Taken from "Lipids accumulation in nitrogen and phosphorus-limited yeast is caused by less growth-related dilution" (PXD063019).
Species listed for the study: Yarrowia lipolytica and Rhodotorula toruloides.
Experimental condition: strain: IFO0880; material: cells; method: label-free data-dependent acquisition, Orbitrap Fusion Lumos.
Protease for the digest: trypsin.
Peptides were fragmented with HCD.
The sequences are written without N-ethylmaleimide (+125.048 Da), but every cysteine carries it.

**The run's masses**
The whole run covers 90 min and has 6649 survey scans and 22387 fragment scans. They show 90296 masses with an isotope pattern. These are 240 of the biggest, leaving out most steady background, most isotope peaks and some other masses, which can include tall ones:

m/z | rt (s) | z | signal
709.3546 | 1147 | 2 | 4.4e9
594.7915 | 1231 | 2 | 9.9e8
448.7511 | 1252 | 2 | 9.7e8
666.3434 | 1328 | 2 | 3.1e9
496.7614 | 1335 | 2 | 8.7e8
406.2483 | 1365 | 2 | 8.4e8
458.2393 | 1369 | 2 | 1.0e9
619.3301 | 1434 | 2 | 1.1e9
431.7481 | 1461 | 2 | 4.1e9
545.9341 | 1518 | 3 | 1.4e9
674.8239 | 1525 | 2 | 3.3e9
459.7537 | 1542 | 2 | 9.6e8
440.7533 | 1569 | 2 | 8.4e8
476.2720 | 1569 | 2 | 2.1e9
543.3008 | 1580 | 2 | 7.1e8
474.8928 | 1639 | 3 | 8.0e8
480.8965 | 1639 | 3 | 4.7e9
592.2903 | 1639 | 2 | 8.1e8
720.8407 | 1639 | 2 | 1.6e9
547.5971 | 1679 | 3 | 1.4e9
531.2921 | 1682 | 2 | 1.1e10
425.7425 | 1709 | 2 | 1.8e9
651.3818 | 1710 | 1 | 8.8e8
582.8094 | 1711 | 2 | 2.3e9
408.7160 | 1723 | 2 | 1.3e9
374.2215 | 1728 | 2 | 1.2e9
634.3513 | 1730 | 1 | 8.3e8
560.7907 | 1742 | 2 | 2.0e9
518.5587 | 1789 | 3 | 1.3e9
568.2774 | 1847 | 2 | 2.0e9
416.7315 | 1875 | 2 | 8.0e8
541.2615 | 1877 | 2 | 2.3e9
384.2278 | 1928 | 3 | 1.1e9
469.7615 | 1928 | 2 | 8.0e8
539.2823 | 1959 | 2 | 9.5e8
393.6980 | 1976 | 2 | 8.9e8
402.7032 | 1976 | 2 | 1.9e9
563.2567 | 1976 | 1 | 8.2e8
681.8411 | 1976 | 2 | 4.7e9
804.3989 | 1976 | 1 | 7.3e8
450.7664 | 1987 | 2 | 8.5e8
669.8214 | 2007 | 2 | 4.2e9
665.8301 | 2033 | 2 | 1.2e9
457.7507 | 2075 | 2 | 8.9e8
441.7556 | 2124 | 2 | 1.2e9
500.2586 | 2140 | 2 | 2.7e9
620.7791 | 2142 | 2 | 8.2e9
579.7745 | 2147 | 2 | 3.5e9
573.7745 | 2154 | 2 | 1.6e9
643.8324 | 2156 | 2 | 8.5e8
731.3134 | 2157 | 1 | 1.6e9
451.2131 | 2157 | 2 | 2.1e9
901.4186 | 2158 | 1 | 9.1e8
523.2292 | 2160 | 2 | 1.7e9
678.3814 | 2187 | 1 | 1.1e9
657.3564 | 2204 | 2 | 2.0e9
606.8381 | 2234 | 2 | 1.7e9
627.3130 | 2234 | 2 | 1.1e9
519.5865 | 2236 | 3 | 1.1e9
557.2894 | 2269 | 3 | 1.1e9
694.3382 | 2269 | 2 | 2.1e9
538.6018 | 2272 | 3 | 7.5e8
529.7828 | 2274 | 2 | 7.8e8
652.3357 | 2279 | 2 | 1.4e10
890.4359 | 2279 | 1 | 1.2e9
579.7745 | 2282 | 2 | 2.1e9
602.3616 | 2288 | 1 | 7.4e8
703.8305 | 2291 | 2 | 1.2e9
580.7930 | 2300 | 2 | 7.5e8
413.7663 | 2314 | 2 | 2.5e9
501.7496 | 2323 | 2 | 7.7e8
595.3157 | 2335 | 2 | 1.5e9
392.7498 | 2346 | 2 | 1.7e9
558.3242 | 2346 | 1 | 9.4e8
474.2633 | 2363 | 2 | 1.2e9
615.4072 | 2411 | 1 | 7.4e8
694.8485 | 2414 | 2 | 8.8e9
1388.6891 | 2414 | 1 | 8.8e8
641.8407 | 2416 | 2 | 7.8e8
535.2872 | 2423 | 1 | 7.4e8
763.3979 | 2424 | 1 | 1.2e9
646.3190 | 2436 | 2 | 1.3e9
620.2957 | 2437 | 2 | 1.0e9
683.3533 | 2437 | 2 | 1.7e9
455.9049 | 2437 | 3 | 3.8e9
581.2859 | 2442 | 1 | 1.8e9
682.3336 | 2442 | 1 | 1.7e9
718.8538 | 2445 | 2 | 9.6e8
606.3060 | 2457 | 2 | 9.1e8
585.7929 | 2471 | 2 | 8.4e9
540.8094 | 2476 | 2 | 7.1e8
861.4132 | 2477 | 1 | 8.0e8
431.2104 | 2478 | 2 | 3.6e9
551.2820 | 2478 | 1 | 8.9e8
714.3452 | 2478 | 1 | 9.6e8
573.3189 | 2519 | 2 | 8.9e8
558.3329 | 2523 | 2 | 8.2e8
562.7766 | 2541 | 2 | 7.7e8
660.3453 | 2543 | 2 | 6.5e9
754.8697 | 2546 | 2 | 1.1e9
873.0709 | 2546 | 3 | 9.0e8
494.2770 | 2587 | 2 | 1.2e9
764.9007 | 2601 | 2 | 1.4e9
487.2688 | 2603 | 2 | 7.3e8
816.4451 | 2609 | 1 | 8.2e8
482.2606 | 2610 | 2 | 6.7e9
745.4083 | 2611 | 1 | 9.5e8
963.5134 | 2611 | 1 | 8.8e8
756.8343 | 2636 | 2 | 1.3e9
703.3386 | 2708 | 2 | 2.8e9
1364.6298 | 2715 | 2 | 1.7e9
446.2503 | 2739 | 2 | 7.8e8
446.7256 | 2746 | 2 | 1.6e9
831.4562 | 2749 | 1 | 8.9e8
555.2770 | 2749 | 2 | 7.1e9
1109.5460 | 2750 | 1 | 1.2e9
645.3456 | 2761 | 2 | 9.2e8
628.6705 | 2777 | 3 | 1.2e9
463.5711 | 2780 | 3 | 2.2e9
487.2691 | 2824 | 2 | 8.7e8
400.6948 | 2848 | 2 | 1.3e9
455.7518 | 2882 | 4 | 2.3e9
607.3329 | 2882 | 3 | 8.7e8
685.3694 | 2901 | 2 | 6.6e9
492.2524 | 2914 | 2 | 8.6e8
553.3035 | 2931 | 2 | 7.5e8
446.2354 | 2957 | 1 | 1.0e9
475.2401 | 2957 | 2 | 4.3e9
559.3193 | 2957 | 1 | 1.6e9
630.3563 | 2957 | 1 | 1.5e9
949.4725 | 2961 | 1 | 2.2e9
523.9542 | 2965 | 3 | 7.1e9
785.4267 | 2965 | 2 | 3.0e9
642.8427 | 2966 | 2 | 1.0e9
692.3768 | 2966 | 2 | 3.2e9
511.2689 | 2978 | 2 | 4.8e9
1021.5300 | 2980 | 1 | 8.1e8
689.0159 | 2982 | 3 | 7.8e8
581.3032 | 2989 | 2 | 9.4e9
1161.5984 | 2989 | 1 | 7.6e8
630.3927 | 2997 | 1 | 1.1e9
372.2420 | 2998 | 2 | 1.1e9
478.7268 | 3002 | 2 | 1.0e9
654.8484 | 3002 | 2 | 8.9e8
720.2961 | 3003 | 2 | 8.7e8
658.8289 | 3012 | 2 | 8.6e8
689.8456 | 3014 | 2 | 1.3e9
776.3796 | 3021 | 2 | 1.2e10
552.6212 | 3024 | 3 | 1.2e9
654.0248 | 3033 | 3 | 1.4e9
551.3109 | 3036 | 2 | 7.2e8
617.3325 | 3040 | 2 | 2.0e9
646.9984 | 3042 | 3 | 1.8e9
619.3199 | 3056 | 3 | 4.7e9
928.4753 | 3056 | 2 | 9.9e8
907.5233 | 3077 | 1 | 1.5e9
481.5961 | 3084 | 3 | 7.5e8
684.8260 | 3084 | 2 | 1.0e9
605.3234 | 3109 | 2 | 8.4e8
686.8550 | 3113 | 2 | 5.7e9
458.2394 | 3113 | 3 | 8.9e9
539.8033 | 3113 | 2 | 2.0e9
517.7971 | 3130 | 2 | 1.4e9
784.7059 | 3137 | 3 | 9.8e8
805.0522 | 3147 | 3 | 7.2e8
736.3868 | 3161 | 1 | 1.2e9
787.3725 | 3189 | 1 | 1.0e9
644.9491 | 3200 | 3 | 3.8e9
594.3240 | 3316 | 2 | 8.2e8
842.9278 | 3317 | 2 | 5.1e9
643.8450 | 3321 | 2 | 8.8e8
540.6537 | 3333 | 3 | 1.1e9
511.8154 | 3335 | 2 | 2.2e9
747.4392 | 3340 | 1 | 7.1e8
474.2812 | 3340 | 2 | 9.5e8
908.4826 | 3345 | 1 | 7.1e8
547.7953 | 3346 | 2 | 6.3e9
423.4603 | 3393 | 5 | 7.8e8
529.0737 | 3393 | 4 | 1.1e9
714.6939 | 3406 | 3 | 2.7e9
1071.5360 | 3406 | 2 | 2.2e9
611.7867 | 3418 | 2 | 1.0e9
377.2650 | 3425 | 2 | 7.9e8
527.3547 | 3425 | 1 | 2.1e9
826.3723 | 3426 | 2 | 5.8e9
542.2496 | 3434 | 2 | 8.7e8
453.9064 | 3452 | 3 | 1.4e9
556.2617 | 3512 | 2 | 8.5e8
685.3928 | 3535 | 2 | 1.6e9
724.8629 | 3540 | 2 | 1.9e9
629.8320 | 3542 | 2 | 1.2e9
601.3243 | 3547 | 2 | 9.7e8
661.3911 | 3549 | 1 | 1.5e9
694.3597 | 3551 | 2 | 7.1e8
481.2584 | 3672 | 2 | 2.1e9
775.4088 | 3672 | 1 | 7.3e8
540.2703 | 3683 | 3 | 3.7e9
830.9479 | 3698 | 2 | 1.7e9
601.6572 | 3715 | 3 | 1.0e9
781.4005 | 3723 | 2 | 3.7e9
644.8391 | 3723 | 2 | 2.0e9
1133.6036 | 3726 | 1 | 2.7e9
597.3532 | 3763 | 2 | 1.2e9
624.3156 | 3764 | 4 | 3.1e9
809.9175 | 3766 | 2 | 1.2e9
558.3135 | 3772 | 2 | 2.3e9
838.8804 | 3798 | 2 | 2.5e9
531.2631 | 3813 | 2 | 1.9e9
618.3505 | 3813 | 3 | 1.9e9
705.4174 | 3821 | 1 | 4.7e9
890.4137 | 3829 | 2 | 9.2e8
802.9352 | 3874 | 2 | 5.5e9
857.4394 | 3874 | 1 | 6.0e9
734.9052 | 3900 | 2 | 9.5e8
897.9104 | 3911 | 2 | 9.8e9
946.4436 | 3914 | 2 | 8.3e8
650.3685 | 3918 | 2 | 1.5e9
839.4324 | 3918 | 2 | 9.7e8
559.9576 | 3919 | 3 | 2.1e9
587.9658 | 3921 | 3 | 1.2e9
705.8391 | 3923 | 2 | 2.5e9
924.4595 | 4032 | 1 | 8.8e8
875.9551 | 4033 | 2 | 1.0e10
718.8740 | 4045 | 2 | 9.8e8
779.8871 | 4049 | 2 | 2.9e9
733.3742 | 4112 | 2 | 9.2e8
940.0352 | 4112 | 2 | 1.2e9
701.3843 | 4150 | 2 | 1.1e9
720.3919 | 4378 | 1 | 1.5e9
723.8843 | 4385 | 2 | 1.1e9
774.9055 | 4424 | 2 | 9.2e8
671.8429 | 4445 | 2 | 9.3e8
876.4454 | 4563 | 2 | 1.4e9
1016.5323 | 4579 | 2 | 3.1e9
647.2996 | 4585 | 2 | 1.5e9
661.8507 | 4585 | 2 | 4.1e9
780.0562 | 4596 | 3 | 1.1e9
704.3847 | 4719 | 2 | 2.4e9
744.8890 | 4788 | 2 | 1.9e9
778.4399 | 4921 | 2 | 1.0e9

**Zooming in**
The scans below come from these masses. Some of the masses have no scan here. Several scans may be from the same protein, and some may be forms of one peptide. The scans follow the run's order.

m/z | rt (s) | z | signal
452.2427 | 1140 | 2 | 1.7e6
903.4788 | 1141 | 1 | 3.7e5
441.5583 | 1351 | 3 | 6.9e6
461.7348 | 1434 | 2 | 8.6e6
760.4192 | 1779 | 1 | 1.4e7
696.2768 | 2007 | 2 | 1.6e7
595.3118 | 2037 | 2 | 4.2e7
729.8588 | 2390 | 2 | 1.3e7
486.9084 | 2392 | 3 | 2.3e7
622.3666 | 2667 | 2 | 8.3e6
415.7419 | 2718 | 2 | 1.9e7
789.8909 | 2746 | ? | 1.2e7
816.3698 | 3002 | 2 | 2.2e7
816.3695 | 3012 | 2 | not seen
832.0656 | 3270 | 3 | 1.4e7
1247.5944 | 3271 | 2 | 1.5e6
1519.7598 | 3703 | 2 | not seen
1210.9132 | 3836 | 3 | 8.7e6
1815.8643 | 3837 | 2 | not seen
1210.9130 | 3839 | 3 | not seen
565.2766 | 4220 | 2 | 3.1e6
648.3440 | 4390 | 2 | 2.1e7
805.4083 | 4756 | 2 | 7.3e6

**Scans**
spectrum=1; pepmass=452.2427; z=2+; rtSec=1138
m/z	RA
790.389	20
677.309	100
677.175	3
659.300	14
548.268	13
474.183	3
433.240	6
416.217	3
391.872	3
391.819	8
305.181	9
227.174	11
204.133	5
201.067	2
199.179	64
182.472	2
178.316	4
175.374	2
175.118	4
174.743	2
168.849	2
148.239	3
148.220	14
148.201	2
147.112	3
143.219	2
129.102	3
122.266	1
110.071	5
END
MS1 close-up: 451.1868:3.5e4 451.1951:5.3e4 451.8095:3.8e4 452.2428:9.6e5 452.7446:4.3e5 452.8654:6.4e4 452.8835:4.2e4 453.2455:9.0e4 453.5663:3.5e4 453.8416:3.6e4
Peak annotations:
147.11 → y1+ +K
204.13 → y2+ +G
305.18 → y3+ +T
433.24 → y4+ +Q
548.27 → y5+ +D
677.31 → y6+ +E
790.39 → y7+ +I
227.17 → b2+ +LI
129.10 → y1-H2O+
416.22 → y4-NH3+
659.30 → y6-H2O+
199.18 → a2+
474.18 → int. EDQT
Peptide call: LIEDQTGK
Certainty: secure, 99%

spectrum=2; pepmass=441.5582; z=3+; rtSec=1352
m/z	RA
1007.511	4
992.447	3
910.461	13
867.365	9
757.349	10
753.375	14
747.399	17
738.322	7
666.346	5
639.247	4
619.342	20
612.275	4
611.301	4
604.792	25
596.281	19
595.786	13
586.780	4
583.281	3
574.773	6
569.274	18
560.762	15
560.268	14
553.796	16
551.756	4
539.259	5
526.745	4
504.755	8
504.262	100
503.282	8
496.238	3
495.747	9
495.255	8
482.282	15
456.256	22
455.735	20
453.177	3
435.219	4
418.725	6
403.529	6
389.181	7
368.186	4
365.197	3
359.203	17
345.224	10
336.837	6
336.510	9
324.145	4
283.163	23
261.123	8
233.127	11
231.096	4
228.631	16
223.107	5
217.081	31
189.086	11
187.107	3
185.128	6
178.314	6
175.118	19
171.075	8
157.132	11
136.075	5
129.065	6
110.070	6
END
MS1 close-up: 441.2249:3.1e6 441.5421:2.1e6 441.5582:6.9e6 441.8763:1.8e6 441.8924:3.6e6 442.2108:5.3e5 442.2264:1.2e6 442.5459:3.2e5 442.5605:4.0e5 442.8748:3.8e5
Peak annotations:
175.12 → y1+ +R
345.22 → y3+ +GL
482.28 → y4+ +H
619.34 → y5+ +H
747.40 → y6+ +Q
910.46 → y7+ +Y
455.74 → y7++
1007.51 → y8+ +P
504.26 → y8++
336.51 → y8+++
553.80 → y9++ +V
611.30 → y10++ +D
217.08 → b2+ +TD
574.77 → b10++
495.75 → y8-NH3++
189.09 → a2+
233.13 → int. PY-CO
261.12 → int. PY
389.18 → int. PYQ
110.07 → immonium H
136.08 → immonium Y
Peptide call: TDVPYQHHGLR
Certainty: secure, 99%

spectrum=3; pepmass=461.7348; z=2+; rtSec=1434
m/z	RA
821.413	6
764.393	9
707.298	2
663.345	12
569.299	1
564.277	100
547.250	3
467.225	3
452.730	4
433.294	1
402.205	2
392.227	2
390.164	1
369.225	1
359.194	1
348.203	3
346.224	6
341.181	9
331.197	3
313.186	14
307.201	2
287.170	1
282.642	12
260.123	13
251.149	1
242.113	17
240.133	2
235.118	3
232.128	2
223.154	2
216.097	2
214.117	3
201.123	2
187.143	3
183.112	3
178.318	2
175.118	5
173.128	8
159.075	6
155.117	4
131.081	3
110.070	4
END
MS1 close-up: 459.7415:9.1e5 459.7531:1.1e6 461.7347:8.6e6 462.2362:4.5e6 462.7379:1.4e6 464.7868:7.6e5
Peak annotations:
175.12 → y1+ +R
467.23 → y3+ +YE
564.28 → y4+ +P
282.64 → y4++
663.35 → y5+ +V
764.39 → y6+ +T
821.41 → y7+ +G
159.08 → b2+ +TG
260.12 → b3+ +T
359.19 → b4+ +V
547.25 → y4-NH3+
402.21 → y7-H2O++
242.11 → b3-H2O+
341.18 → b4-H2O+
131.08 → a2+
232.13 → a3+
331.20 → a4+
452.73 → parent-H2O++
173.13 → int. TV-CO
183.11 → int. TV-H2O
201.12 → int. TV
390.16 → int. PYE
Peptide call: TGTVPYER
Certainty: secure, 99%

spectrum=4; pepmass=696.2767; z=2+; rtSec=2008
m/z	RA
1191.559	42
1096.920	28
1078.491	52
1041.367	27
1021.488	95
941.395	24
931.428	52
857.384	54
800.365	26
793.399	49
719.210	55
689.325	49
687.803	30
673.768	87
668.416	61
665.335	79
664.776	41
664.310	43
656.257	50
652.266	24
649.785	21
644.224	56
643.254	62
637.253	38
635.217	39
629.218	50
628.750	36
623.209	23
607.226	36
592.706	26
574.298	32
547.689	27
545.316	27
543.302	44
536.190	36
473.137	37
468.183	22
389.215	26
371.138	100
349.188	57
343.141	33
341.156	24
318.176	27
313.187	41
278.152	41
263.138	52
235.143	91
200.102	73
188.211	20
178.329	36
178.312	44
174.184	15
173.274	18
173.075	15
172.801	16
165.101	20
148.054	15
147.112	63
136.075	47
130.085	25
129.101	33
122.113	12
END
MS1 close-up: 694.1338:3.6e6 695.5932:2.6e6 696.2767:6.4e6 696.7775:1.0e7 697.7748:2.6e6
Peak annotations: none made
Peptide call: unassigned

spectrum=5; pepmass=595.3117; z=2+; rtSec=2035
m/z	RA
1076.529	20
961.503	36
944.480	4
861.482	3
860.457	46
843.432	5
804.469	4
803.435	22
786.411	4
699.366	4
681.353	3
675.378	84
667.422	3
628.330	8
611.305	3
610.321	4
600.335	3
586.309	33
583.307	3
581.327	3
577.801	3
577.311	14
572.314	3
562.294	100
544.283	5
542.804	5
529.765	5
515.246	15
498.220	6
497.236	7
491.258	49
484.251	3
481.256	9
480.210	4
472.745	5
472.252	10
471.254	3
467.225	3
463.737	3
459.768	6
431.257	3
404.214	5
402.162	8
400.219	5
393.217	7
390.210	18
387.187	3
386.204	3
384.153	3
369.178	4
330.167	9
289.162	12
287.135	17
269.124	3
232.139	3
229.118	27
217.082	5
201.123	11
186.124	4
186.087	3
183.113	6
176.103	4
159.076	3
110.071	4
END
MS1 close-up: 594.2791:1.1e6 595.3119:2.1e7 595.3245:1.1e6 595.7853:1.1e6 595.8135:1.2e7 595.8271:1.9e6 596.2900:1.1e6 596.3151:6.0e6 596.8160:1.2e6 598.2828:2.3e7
Peak annotations:
232.14 → y2+ +GR
289.16 → y3+ +G
390.21 → y4+ +T
491.26 → y5+ +T
562.29 → y6+ +A
675.38 → y7+ +L
803.44 → y8+ +Q
860.46 → y9+ +G
961.50 → y10+ +T
481.26 → y10++
1076.53 → y11+ +D
229.12 → b2+ +LD
330.17 → b3+ +T
387.19 → b4+ +G
515.25 → b5+ +Q
628.33 → b6+ +L
699.37 → b7+ +A
544.28 → y6-H2O+
786.41 → y8-NH3+
393.22 → y8-H2O++
843.43 → y9-NH3+
944.48 → y10-NH3+
472.25 → y10-H2O++
472.75 → y10-NH3++
529.77 → y11-H2O++
369.18 → b4-H2O+
497.24 → b5-H2O+
498.22 → b5-NH3+
610.32 → b6-H2O+
611.31 → b6-NH3+
681.35 → b7-H2O+
201.12 → a2+
600.34 → a6+
586.31 → parent-H2O++
159.08 → int. TG
186.09 → int. GQ
217.08 → int. DT
269.12 → int. TGQ-H2O
287.14 → int. TGQ
400.22 → int. TGQL
402.16 → int. DTGQ
Peptide call: LDTGQLATTGGR
Certainty: secure, 99%

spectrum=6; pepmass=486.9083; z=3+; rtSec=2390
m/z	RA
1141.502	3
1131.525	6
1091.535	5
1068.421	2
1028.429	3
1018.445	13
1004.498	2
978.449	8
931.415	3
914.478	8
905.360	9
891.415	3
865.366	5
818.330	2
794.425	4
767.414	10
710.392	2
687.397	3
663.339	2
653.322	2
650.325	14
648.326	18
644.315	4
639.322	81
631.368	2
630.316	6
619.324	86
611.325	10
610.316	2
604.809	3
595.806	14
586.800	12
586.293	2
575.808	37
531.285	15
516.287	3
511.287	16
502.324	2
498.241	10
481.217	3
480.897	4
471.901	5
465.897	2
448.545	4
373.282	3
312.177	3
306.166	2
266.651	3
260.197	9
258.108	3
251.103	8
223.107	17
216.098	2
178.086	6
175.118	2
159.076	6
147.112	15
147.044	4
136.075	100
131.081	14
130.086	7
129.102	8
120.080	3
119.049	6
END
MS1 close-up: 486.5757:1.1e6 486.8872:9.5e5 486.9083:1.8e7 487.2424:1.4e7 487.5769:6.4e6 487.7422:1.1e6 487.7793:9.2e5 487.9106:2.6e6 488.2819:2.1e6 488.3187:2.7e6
Peak annotations:
175.12 → y1+ +R
312.18 → y2+ +H
498.24 → y4+ +GE
611.33 → y5+ +I
306.17 → y5++
710.39 → y6+ +V
767.41 → y7+ +G
914.48 → y8+ +F
586.29 → y10++ +EQ
650.33 → y12++ +GA
159.08 → b2+ +SA
216.10 → b3+ +G
481.22 → y4-NH3+
131.08 → a2+
480.90 → parent-NH3+++
120.08 → immonium F
Peptide call: SAGAEQFGVIGEHR as its M+1 isotope
Certainty: probable, 90%

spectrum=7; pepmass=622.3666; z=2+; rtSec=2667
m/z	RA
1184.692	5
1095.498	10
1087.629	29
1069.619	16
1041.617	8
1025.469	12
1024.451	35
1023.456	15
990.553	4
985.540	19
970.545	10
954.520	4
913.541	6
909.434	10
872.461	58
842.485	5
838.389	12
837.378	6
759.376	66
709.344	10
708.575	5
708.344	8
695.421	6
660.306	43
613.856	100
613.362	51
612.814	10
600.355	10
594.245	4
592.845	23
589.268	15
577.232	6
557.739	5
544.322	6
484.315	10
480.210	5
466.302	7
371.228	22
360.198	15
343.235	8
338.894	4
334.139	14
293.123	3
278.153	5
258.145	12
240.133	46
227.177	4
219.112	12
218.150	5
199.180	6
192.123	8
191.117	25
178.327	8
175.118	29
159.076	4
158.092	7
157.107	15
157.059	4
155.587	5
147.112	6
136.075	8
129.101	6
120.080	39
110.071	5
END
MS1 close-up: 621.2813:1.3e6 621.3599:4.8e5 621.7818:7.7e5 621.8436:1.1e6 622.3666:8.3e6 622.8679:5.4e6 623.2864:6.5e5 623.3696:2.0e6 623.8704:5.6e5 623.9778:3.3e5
Peak annotations:
175.12 → y1+ +R
1087.63 → y10+
544.32 → y10++
695.42 → b6+
842.49 → b7+ +F
913.54 → b8+ +A
970.55 → b9+ +G
1069.62 → b10+ +V
157.11 → y1-H2O+
158.09 → y1-NH3+
1041.62 → a10+
613.36 → parent-H2O++
613.86 → parent-NH3++
120.08 → immonium F
Peptide call: RPQTVIFAGVR
Certainty: favoured, 75%

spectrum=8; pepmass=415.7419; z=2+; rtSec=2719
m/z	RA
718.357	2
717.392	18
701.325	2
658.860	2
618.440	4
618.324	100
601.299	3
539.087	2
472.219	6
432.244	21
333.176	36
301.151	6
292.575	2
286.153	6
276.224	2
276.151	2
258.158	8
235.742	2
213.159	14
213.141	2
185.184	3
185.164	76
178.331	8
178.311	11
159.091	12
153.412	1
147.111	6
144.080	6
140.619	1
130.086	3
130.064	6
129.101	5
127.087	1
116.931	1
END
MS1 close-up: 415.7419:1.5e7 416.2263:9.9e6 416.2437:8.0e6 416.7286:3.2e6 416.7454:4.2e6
Peak annotations:
147.11 → y1+ +K
276.15 → y2+ +E
333.18 → y3+ +G
432.24 → y4+ +V
618.32 → y5+ +W
717.39 → y6+ +V
213.16 → b2+ +LV
129.10 → y1-H2O+
130.09 → y1-NH3+
601.30 → y5-NH3+
301.15 → y5-NH3++
185.16 → a2+
258.16 → int. VW-CO
286.15 → int. VW
472.22 → int. WVGE
159.09 → immonium W
Peptide call: LVWVGEK
Certainty: favoured, 65%
Alternatives: IVWVGEK (outside chance, 35%)

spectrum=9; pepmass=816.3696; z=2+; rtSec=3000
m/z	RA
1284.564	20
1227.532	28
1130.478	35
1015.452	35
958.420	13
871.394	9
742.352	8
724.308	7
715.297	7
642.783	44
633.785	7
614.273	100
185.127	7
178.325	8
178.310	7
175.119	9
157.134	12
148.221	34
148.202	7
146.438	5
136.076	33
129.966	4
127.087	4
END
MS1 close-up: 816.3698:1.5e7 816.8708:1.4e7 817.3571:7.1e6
Peak annotations:
175.12 → y1+ +R
742.35 → y5+
871.39 → y6+ +E
958.42 → y7+ +S
1015.45 → y8+ +G
1130.48 → y9+ +N(deam)
1227.53 → y10+ +P
614.27 → y10++
1284.56 → y11+ +G
642.78 → y11++
724.31 → y12++ +Y
185.13 → b2+ +LA
633.79 → y11-H2O++
715.30 → y12-H2O++
157.13 → a2+
136.08 → immonium Y
Peptide call: LAYGPN(deam)GSEQFYER
Certainty: secure, 99%

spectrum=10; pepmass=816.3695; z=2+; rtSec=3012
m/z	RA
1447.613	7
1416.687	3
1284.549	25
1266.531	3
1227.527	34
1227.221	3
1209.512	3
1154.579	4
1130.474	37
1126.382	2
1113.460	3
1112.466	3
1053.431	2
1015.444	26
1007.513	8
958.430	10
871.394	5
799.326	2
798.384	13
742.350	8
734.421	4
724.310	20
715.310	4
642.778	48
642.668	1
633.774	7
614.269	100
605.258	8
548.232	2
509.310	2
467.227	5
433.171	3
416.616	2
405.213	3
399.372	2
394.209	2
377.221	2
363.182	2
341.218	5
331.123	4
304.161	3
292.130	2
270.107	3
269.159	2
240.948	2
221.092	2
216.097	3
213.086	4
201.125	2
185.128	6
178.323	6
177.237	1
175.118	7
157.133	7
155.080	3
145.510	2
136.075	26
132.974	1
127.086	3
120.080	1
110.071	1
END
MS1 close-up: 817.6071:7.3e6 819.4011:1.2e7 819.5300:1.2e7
Same precursor as scan 9 and at about the same time. The peaks in common include that scan's y7+, y8+, y9+, y10+, y10++, y11+, y11++ and y12++.
Peak annotations:
175.12 → y1+ +R
304.16 → y2+ +E
467.23 → y3+ +Y
742.35 → y5+ +QF
871.39 → y6+ +E
958.43 → y7+ +S
1015.44 → y8+ +G
1130.47 → y9+ +N(deam)
1227.53 → y10+ +P
614.27 → y10++
1284.55 → y11+ +G
642.78 → y11++
1447.61 → y12+ +Y
724.31 → y12++
185.13 → b2+ +LA
405.21 → b4+ +YG
1112.47 → y9-H2O+
1209.51 → y10-H2O+
605.26 → y10-H2O++
1266.53 → y11-H2O+
633.77 → y11-H2O++
715.31 → y12-H2O++
157.13 → a2+
377.22 → a4+
127.09 → int. GP-CO
155.08 → int. GP
213.09 → int. PN(deam)
221.09 → int. YG
270.11 → int. GPN(deam)
292.13 → int. AYG
433.17 → int. YGPN(deam)
120.08 → immonium F
136.08 → immonium Y
1113.46 → y9-H2O+ 13C
Peptide call: LAYGPN(deam)GSEQFYER
Certainty: secure, 99%

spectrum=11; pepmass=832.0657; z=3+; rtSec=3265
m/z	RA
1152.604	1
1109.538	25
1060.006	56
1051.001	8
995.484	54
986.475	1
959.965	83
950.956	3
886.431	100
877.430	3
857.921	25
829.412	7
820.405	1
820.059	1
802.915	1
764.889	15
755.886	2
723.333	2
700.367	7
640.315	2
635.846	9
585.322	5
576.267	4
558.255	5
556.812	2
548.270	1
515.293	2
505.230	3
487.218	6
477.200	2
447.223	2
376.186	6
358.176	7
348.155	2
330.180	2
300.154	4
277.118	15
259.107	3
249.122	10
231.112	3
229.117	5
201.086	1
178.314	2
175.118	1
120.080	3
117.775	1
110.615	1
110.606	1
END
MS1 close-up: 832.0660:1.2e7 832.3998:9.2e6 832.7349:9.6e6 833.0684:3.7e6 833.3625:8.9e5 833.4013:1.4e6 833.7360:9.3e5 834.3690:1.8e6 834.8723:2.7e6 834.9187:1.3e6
Peak annotations:
175.12 → y1+ +R
515.29 → y5+
556.81 → y11++
585.32 → y12++ +G
635.85 → y13++ +T
700.37 → y14++ +E
764.89 → y15++ +E
829.41 → y16++ +E
857.92 → y17++ +G
886.43 → y18++ +G
959.97 → y19++ +F
995.48 → y20++ +A
1060.01 → y21++ +E
1109.54 → y22++ +V
277.12 → b2+ +EF
376.19 → b3+ +V
505.23 → b4+ +E
576.27 → b5+ +A
723.33 → b6+ +F
1152.60 → y12-NH3+
755.89 → y15-H2O++
820.41 → y16-H2O++
877.43 → y18-H2O++
950.96 → y19-H2O++
986.48 → y20-H2O++
1051.00 → y21-H2O++
259.11 → b2-H2O+
358.18 → b3-H2O+
487.22 → b4-H2O+
558.26 → b5-H2O+
249.12 → a2+
548.27 → a5+
201.09 → int. EA
229.12 → int. VE
300.15 → int. VEA
348.16 → int. EAF
447.22 → int. FVEA
120.08 → immonium F
Peptide call: EFVEAFGGEEETGPSTGVRPGVSR
Certainty: secure, 99%

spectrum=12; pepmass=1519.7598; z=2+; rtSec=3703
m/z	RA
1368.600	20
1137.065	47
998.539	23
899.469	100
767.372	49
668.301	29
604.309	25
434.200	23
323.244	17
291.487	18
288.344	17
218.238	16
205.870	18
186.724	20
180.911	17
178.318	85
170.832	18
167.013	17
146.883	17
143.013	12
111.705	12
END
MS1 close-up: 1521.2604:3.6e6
Peak annotations:
899.47 → y8+
998.54 → y9+ +V
434.20 → b5+
668.30 → b7+ +YA
767.37 → b8+ +V
Peptide call: YAAAGYAVPAVPQQQQAYYVPQAQQATR
Certainty: uncertain, 60%

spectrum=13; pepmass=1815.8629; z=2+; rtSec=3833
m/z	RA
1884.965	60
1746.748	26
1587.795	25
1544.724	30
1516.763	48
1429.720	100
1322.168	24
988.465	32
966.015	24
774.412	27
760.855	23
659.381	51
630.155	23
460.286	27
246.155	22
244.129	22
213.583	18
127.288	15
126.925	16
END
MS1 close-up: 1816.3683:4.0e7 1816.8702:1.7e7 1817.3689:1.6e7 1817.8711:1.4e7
Peak annotations:
246.16 → y2+ +AR
460.29 → y4+ +TI
659.38 → y6+ +AQ
774.41 → y7+ +D
1429.72 → y14+
1516.76 → y15+ +S
1587.80 → y16+ +A
1884.97 → y19+ +PSL
1544.72 → y32++
244.13 → b3+ +TAA
988.47 → b11+
1746.75 → b19+
Peptide call: TAAIADSPSSSPGDSEATTPSLASPSAGETLDAQTIAR
Certainty: probable, 90%

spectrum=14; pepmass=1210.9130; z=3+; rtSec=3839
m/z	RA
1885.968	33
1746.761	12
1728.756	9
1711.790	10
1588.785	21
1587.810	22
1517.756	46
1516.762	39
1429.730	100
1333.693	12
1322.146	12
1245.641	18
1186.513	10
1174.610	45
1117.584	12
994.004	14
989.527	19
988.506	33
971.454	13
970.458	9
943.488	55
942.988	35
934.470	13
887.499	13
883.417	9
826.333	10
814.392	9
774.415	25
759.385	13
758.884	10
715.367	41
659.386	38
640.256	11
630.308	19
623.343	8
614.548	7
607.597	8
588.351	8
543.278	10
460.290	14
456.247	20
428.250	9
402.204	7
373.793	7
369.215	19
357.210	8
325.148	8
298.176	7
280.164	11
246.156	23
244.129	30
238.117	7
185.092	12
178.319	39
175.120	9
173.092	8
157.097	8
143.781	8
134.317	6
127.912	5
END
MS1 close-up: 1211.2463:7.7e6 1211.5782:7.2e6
Same neutral mass as scan 13, at another charge and at about the same time. Recurring here: scan 13's b19+, y2+, y4+, y6+, y7+, y14+, y15+ and y16+.
Peak annotations:
175.12 → y1+ +R
246.16 → y2+ +A
460.29 → y4+ +TI
588.35 → y5+ +Q
659.39 → y6+ +A
774.42 → y7+ +D
887.50 → y8+ +L
1117.58 → y10+ +ET
1174.61 → y11+ +G
1245.64 → y12+ +A
1429.73 → y14+ +PS
715.37 → y14++
1516.76 → y15+ +S
758.88 → y15++
1587.81 → y16+ +A
942.99 → y19++ +PSL
1322.15 → y27++
173.09 → b2+ +TA
244.13 → b3+ +A
357.21 → b4+ +I
428.25 → b5+ +A
543.28 → b6+ +D
630.31 → b7+ +S
814.39 → b9+ +PS
1746.76 → b19+
934.47 → y19-NH3++
883.42 → b10-H2O+
970.46 → b11-H2O+
1728.76 → b19-H2O+
157.10 → int. SP-CO
185.09 → int. SP
280.16 → int. PSL-H2O
298.18 → int. PSL
369.22 → int. PSLA
456.25 → int. PSLAS
759.39 → y15++ 13C
943.49 → y19++ 13C
1517.76 → y15+ 13C
Peptide call: TAAIADSPSSSPGDSEATTPSLASPSAGETLDAQTIAR
Certainty: secure, 99%

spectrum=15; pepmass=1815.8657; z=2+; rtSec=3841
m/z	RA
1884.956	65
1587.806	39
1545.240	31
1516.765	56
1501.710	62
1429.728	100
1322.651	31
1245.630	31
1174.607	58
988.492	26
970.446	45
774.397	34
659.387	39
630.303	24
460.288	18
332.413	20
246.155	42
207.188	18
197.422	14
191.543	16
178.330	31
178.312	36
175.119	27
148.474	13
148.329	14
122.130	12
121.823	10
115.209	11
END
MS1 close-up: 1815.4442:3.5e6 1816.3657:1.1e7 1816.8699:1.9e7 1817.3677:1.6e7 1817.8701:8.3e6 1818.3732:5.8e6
Same neutral mass as scan 14, at another charge and at about the same time. The peaks in common include scan 14's y4+, y6+, y7+, y11+, y12+, y14+, y15+ and y16+.
Peak annotations:
175.12 → y1+ +R
246.16 → y2+ +A
460.29 → y4+ +TI
659.39 → y6+ +AQ
774.40 → y7+ +D
1174.61 → y11+
1245.63 → y12+ +A
1429.73 → y14+ +PS
1516.77 → y15+ +S
1587.81 → y16+ +A
1884.96 → y19+ +PSL
630.30 → b7+
970.45 → b11-H2O+
Peptide call: TAAIADSPSSSPGDSEATTPSLASPSAGETLDAQTIAR
Certainty: probable, 90%

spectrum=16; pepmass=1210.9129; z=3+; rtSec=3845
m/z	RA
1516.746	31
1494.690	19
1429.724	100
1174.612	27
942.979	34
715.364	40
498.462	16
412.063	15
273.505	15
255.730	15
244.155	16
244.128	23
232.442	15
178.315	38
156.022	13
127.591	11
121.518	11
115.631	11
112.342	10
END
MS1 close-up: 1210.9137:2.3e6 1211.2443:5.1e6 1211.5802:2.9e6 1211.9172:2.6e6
Same neutral mass as scan 15, in a different charge state and at about the same time. Recurring here: that scan's y11+, y14+ and y15+.
Peak annotations:
1174.61 → y11+
1429.72 → y14+ +PSA
715.36 → y14++
1516.75 → y15+ +S
942.98 → y19++
244.13 → b3+ +TAA
Peptide call: TAAIADSPSSSPGDSEATTPSLASPSAGETLDAQTIAR
Certainty: uncertain, 60%

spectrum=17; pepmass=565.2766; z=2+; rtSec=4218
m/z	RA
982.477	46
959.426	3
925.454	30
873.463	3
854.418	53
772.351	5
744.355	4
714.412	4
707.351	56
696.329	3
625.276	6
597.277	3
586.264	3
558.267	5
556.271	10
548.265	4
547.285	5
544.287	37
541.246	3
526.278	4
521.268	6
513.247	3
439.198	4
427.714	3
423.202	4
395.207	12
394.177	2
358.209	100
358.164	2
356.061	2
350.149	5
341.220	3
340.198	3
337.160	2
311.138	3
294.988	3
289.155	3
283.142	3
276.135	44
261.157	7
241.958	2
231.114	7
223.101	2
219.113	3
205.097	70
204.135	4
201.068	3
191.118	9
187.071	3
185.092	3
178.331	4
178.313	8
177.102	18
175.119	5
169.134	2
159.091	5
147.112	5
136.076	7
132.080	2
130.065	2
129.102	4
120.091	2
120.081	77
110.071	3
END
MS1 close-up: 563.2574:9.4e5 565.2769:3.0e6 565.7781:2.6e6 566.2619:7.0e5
Peak annotations:
147.11 → y1+ +K
204.14 → y2+ +G
261.16 → y3+ +G
358.21 → y4+ +P
544.29 → y5+ +W
707.35 → y6+ +Y
854.42 → y7+ +F
427.71 → y7++
925.45 → y8+ +A
982.48 → y9+ +G
205.10 → b2+ +FG
276.14 → b3+ +A
423.20 → b4+ +F
586.26 → b5+ +Y
772.35 → b6+ +W
129.10 → y1-H2O+
340.20 → y4-H2O+
177.10 → a2+
395.21 → a4+
558.27 → a5+
744.36 → a6+
556.27 → parent-H2O++
191.12 → int. AF-CO
219.11 → int. AF
283.14 → int. FY-CO
311.14 → int. FY
350.15 → int. YW
439.20 → int. GAFY
120.08 → immonium F
136.08 → immonium Y
159.09 → immonium W
Peptide call: FGAFYWPGGK
Certainty: secure, 99%

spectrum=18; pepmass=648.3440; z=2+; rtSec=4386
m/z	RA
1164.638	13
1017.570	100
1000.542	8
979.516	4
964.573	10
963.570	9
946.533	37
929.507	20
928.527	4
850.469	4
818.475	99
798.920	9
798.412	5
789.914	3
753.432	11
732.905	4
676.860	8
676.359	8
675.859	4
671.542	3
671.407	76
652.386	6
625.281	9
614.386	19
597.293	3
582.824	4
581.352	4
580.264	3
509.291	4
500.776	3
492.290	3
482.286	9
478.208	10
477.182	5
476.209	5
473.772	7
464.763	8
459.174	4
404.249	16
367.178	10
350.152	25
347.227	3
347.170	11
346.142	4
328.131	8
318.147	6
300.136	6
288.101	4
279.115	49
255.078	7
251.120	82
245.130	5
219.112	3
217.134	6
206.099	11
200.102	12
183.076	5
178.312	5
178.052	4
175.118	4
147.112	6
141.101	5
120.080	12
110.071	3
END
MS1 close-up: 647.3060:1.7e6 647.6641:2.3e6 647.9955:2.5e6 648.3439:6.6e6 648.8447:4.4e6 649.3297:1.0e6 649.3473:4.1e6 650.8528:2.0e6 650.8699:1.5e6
Peak annotations:
147.11 → y1+ +K
347.23 → y3+ +SI
404.25 → y4+ +G
614.39 → y6+ +PI
671.41 → y7+ +G
818.48 → y8+ +F
946.53 → y9+ +Q
473.77 → y9++
1017.57 → y10+ +A
509.29 → y10++
1164.64 → y11+ +F
582.82 → y11++
279.12 → b2+ +MF
350.15 → b3+ +A
478.21 → b4+ +Q
625.28 → b5+ +F
928.53 → y9-H2O+
929.51 → y9-NH3+
464.76 → y9-H2O++
1000.54 → y10-NH3+
500.78 → y10-NH3++
251.12 → a2+
200.10 → int. AQ
219.11 → int. FA
347.17 → int. FAQ
120.08 → immonium F
Peptide call: MFAQFGPIGSIK
Certainty: secure, 99%

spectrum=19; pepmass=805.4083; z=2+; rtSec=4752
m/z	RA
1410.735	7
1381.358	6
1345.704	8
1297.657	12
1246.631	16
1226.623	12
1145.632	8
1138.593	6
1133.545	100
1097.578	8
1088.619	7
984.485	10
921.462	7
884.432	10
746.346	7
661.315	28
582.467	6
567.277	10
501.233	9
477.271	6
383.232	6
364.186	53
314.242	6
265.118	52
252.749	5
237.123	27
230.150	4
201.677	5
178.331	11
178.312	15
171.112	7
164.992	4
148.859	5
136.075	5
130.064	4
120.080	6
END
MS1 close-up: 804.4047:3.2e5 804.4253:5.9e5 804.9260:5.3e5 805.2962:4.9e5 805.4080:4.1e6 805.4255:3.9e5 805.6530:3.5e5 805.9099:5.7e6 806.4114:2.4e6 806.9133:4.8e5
Peak annotations:
661.32 → y6+
921.46 → y8+ +FL
1133.55 → y10+ +PD
567.28 → y10++
1246.63 → y11+ +L
1345.70 → y12+ +V
265.12 → b2+ +TY
364.19 → b3+ +V
477.27 → b4+ +L
237.12 → a2+
120.08 → immonium F
136.08 → immonium Y
Peptide call: TYVLPDFLPDSTNK
Certainty: probable, 90%

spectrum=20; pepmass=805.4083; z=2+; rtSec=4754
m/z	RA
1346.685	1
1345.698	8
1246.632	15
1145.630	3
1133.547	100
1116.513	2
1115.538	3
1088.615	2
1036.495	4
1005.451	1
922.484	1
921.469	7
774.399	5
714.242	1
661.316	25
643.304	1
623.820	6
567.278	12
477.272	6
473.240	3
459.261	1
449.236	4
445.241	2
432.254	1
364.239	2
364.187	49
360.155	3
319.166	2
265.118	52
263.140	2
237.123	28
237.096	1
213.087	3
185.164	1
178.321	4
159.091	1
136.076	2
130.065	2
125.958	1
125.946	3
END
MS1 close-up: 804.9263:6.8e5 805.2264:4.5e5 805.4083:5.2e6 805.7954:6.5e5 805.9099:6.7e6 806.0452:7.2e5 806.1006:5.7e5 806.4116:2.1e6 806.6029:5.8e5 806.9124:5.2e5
Same precursor as scan 19 and at about the same time. Recurring here: that scan's b3+, b4+, y6+, y8+, y10+, y10++, y11+ and y12+.
Peak annotations:
449.24 → y4+
661.32 → y6+ +PD
774.40 → y7+ +L
921.47 → y8+ +F
1036.50 → y9+ +D
1133.55 → y10+ +P
567.28 → y10++
1246.63 → y11+ +L
623.82 → y11++
1345.70 → y12+ +V
265.12 → b2+ +TY
364.19 → b3+ +V
477.27 → b4+ +L
643.30 → y6-H2O+
1115.54 → y10-H2O+
1116.51 → y10-NH3+
459.26 → b4-H2O+
237.12 → a2+
213.09 → int. PD
263.14 → int. YV
360.16 → int. PDF
473.24 → int. LPDF
136.08 → immonium Y
Peptide call: TYVLPDFLPDSTNK
Certainty: secure, 99%

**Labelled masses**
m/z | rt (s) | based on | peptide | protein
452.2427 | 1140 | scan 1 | LIEDQTGK | tRNA nucleotidyltransferase (A0A2T0AHJ2)
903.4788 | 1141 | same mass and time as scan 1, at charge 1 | LIEDQTGK | tRNA nucleotidyltransferase (A0A2T0AHJ2)
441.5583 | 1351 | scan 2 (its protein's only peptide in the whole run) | TDVPYQHHGLR | Uncharacterized protein (A0A0K3CEJ2) (rests on one peptide)
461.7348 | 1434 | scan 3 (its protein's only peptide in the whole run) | TGTVPYER | RNA-binding protein (A0A511KFT4) (rests on one peptide)
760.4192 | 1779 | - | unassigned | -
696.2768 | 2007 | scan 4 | unassigned | -
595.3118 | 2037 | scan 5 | LDTGQLATTGGR | BY PROTMAP: gi|472586638|gb|EMS24157.1| U2-associated protein SR140 [Rhodosporidium toruloides NP11] gi|647398047|emb|CDR41640.1| RHTO0S06e03752g1_1 [Rhodosporidium toruloides] (A0A0K3C8H0)
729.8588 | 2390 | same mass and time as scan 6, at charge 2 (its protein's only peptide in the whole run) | SAGAEQFGVIGEHR as its M+1 isotope | FGENESH: predicted gene_6.475 protein (A0A0K3CGH3) (rests on one peptide)
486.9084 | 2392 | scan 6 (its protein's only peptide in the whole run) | SAGAEQFGVIGEHR as its M+1 isotope | FGENESH: predicted gene_6.475 protein (A0A0K3CGH3) (rests on one peptide)
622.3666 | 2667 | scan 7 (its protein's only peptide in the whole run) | RPQTVIFAGVR (uncertain) | Aflatoxin biosynthesis ketoreductase nor-1 (A0A2T0A2A5), if the peptide is right (rests on one peptide)
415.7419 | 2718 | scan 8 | LVWVGEK (I or L uncertain) | tRNA nucleotidyltransferase (A0A2T0AHJ2)
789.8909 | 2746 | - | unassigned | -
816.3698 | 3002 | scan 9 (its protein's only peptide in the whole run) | LAYGPN(deam)GSEQFYER | BY PROTMAP: gi|342319129|gb|EGU11080.1| Aldo-keto reductase [Rhodotorula glutinis ATCC 204091] (A0A0K3CB18) (rests on one peptide)
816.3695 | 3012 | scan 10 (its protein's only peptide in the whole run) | LAYGPN(deam)GSEQFYER | BY PROTMAP: gi|342319129|gb|EGU11080.1| Aldo-keto reductase [Rhodotorula glutinis ATCC 204091] (A0A0K3CB18) (rests on one peptide)
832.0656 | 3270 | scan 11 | EFVEAFGGEEETGPSTGVRPGVSR | BY PROTMAP: gi|472586638|gb|EMS24157.1| U2-associated protein SR140 [Rhodosporidium toruloides NP11] gi|647398047|emb|CDR41640.1| RHTO0S06e03752g1_1 [Rhodosporidium toruloides] (A0A0K3C8H0)
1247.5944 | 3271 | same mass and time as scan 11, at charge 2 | EFVEAFGGEEETGPSTGVRPGVSR | BY PROTMAP: gi|472586638|gb|EMS24157.1| U2-associated protein SR140 [Rhodosporidium toruloides NP11] gi|647398047|emb|CDR41640.1| RHTO0S06e03752g1_1 [Rhodosporidium toruloides] (A0A0K3C8H0)
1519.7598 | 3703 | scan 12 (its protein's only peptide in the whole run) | YAAAGYAVPAVPQQQQAYYVPQAQQATR (uncertain) | FGENESH: predicted gene_6.475 protein (A0A0K3CGH3), if the peptide is right (rests on one peptide)
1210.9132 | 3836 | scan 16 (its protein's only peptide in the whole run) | TAAIADSPSSSPGDSEATTPSLASPSAGETLDAQTIAR (uncertain) | P-loop containing nucleoside triphosphate hydrolase protein (A0A2T0AFJ9), if the peptide is right (rests on one peptide)
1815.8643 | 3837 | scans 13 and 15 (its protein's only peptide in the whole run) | TAAIADSPSSSPGDSEATTPSLASPSAGETLDAQTIAR | P-loop containing nucleoside triphosphate hydrolase protein (A0A2T0AFJ9) (rests on one peptide)
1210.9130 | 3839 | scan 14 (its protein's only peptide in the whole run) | TAAIADSPSSSPGDSEATTPSLASPSAGETLDAQTIAR | P-loop containing nucleoside triphosphate hydrolase protein (A0A2T0AFJ9) (rests on one peptide)
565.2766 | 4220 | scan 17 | FGAFYWPGGK | Actin-like protein ARP6 (A0A0K3CR07)
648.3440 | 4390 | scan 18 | MFAQFGPIGSIK | BY PROTMAP: gi|472586638|gb|EMS24157.1| U2-associated protein SR140 [Rhodosporidium toruloides NP11] gi|647398047|emb|CDR41640.1| RHTO0S06e03752g1_1 [Rhodosporidium toruloides] (A0A0K3C8H0)
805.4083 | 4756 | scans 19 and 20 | TYVLPDFLPDSTNK | Actin-like protein ARP6 (A0A0K3CR07)

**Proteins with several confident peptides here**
- Scans 1 and 8: 2 peptides of tRNA nucleotidyltransferase (AAT19DRAFT_8546, A0A2T0AHJ2). These scans cover residues 216-223 and 458-464 of its 659 residues.
- Scans 5, 11 and 18: 3 peptides of BY PROTMAP: gi|472586638|gb|EMS24157.1| U2-associated protein SR140 [Rhodosporidium toruloides NP11] gi|647398047|emb|CDR41640.1| RHTO0S06e03752g1_1 [Rhodosporidium toruloides] (FGENESH: predicted gene_3.336, A0A0K3C8H0). These scans cover residues 66-89, 261-272 and 278-289 of its 816 residues.
- Scans 17, 19 and 20: 2 peptides of Actin-like protein ARP6 (FGENESH: predicted gene_10.339, A0A0K3CR07). These scans cover residues 283-296 and 471-480 of its 580 residues.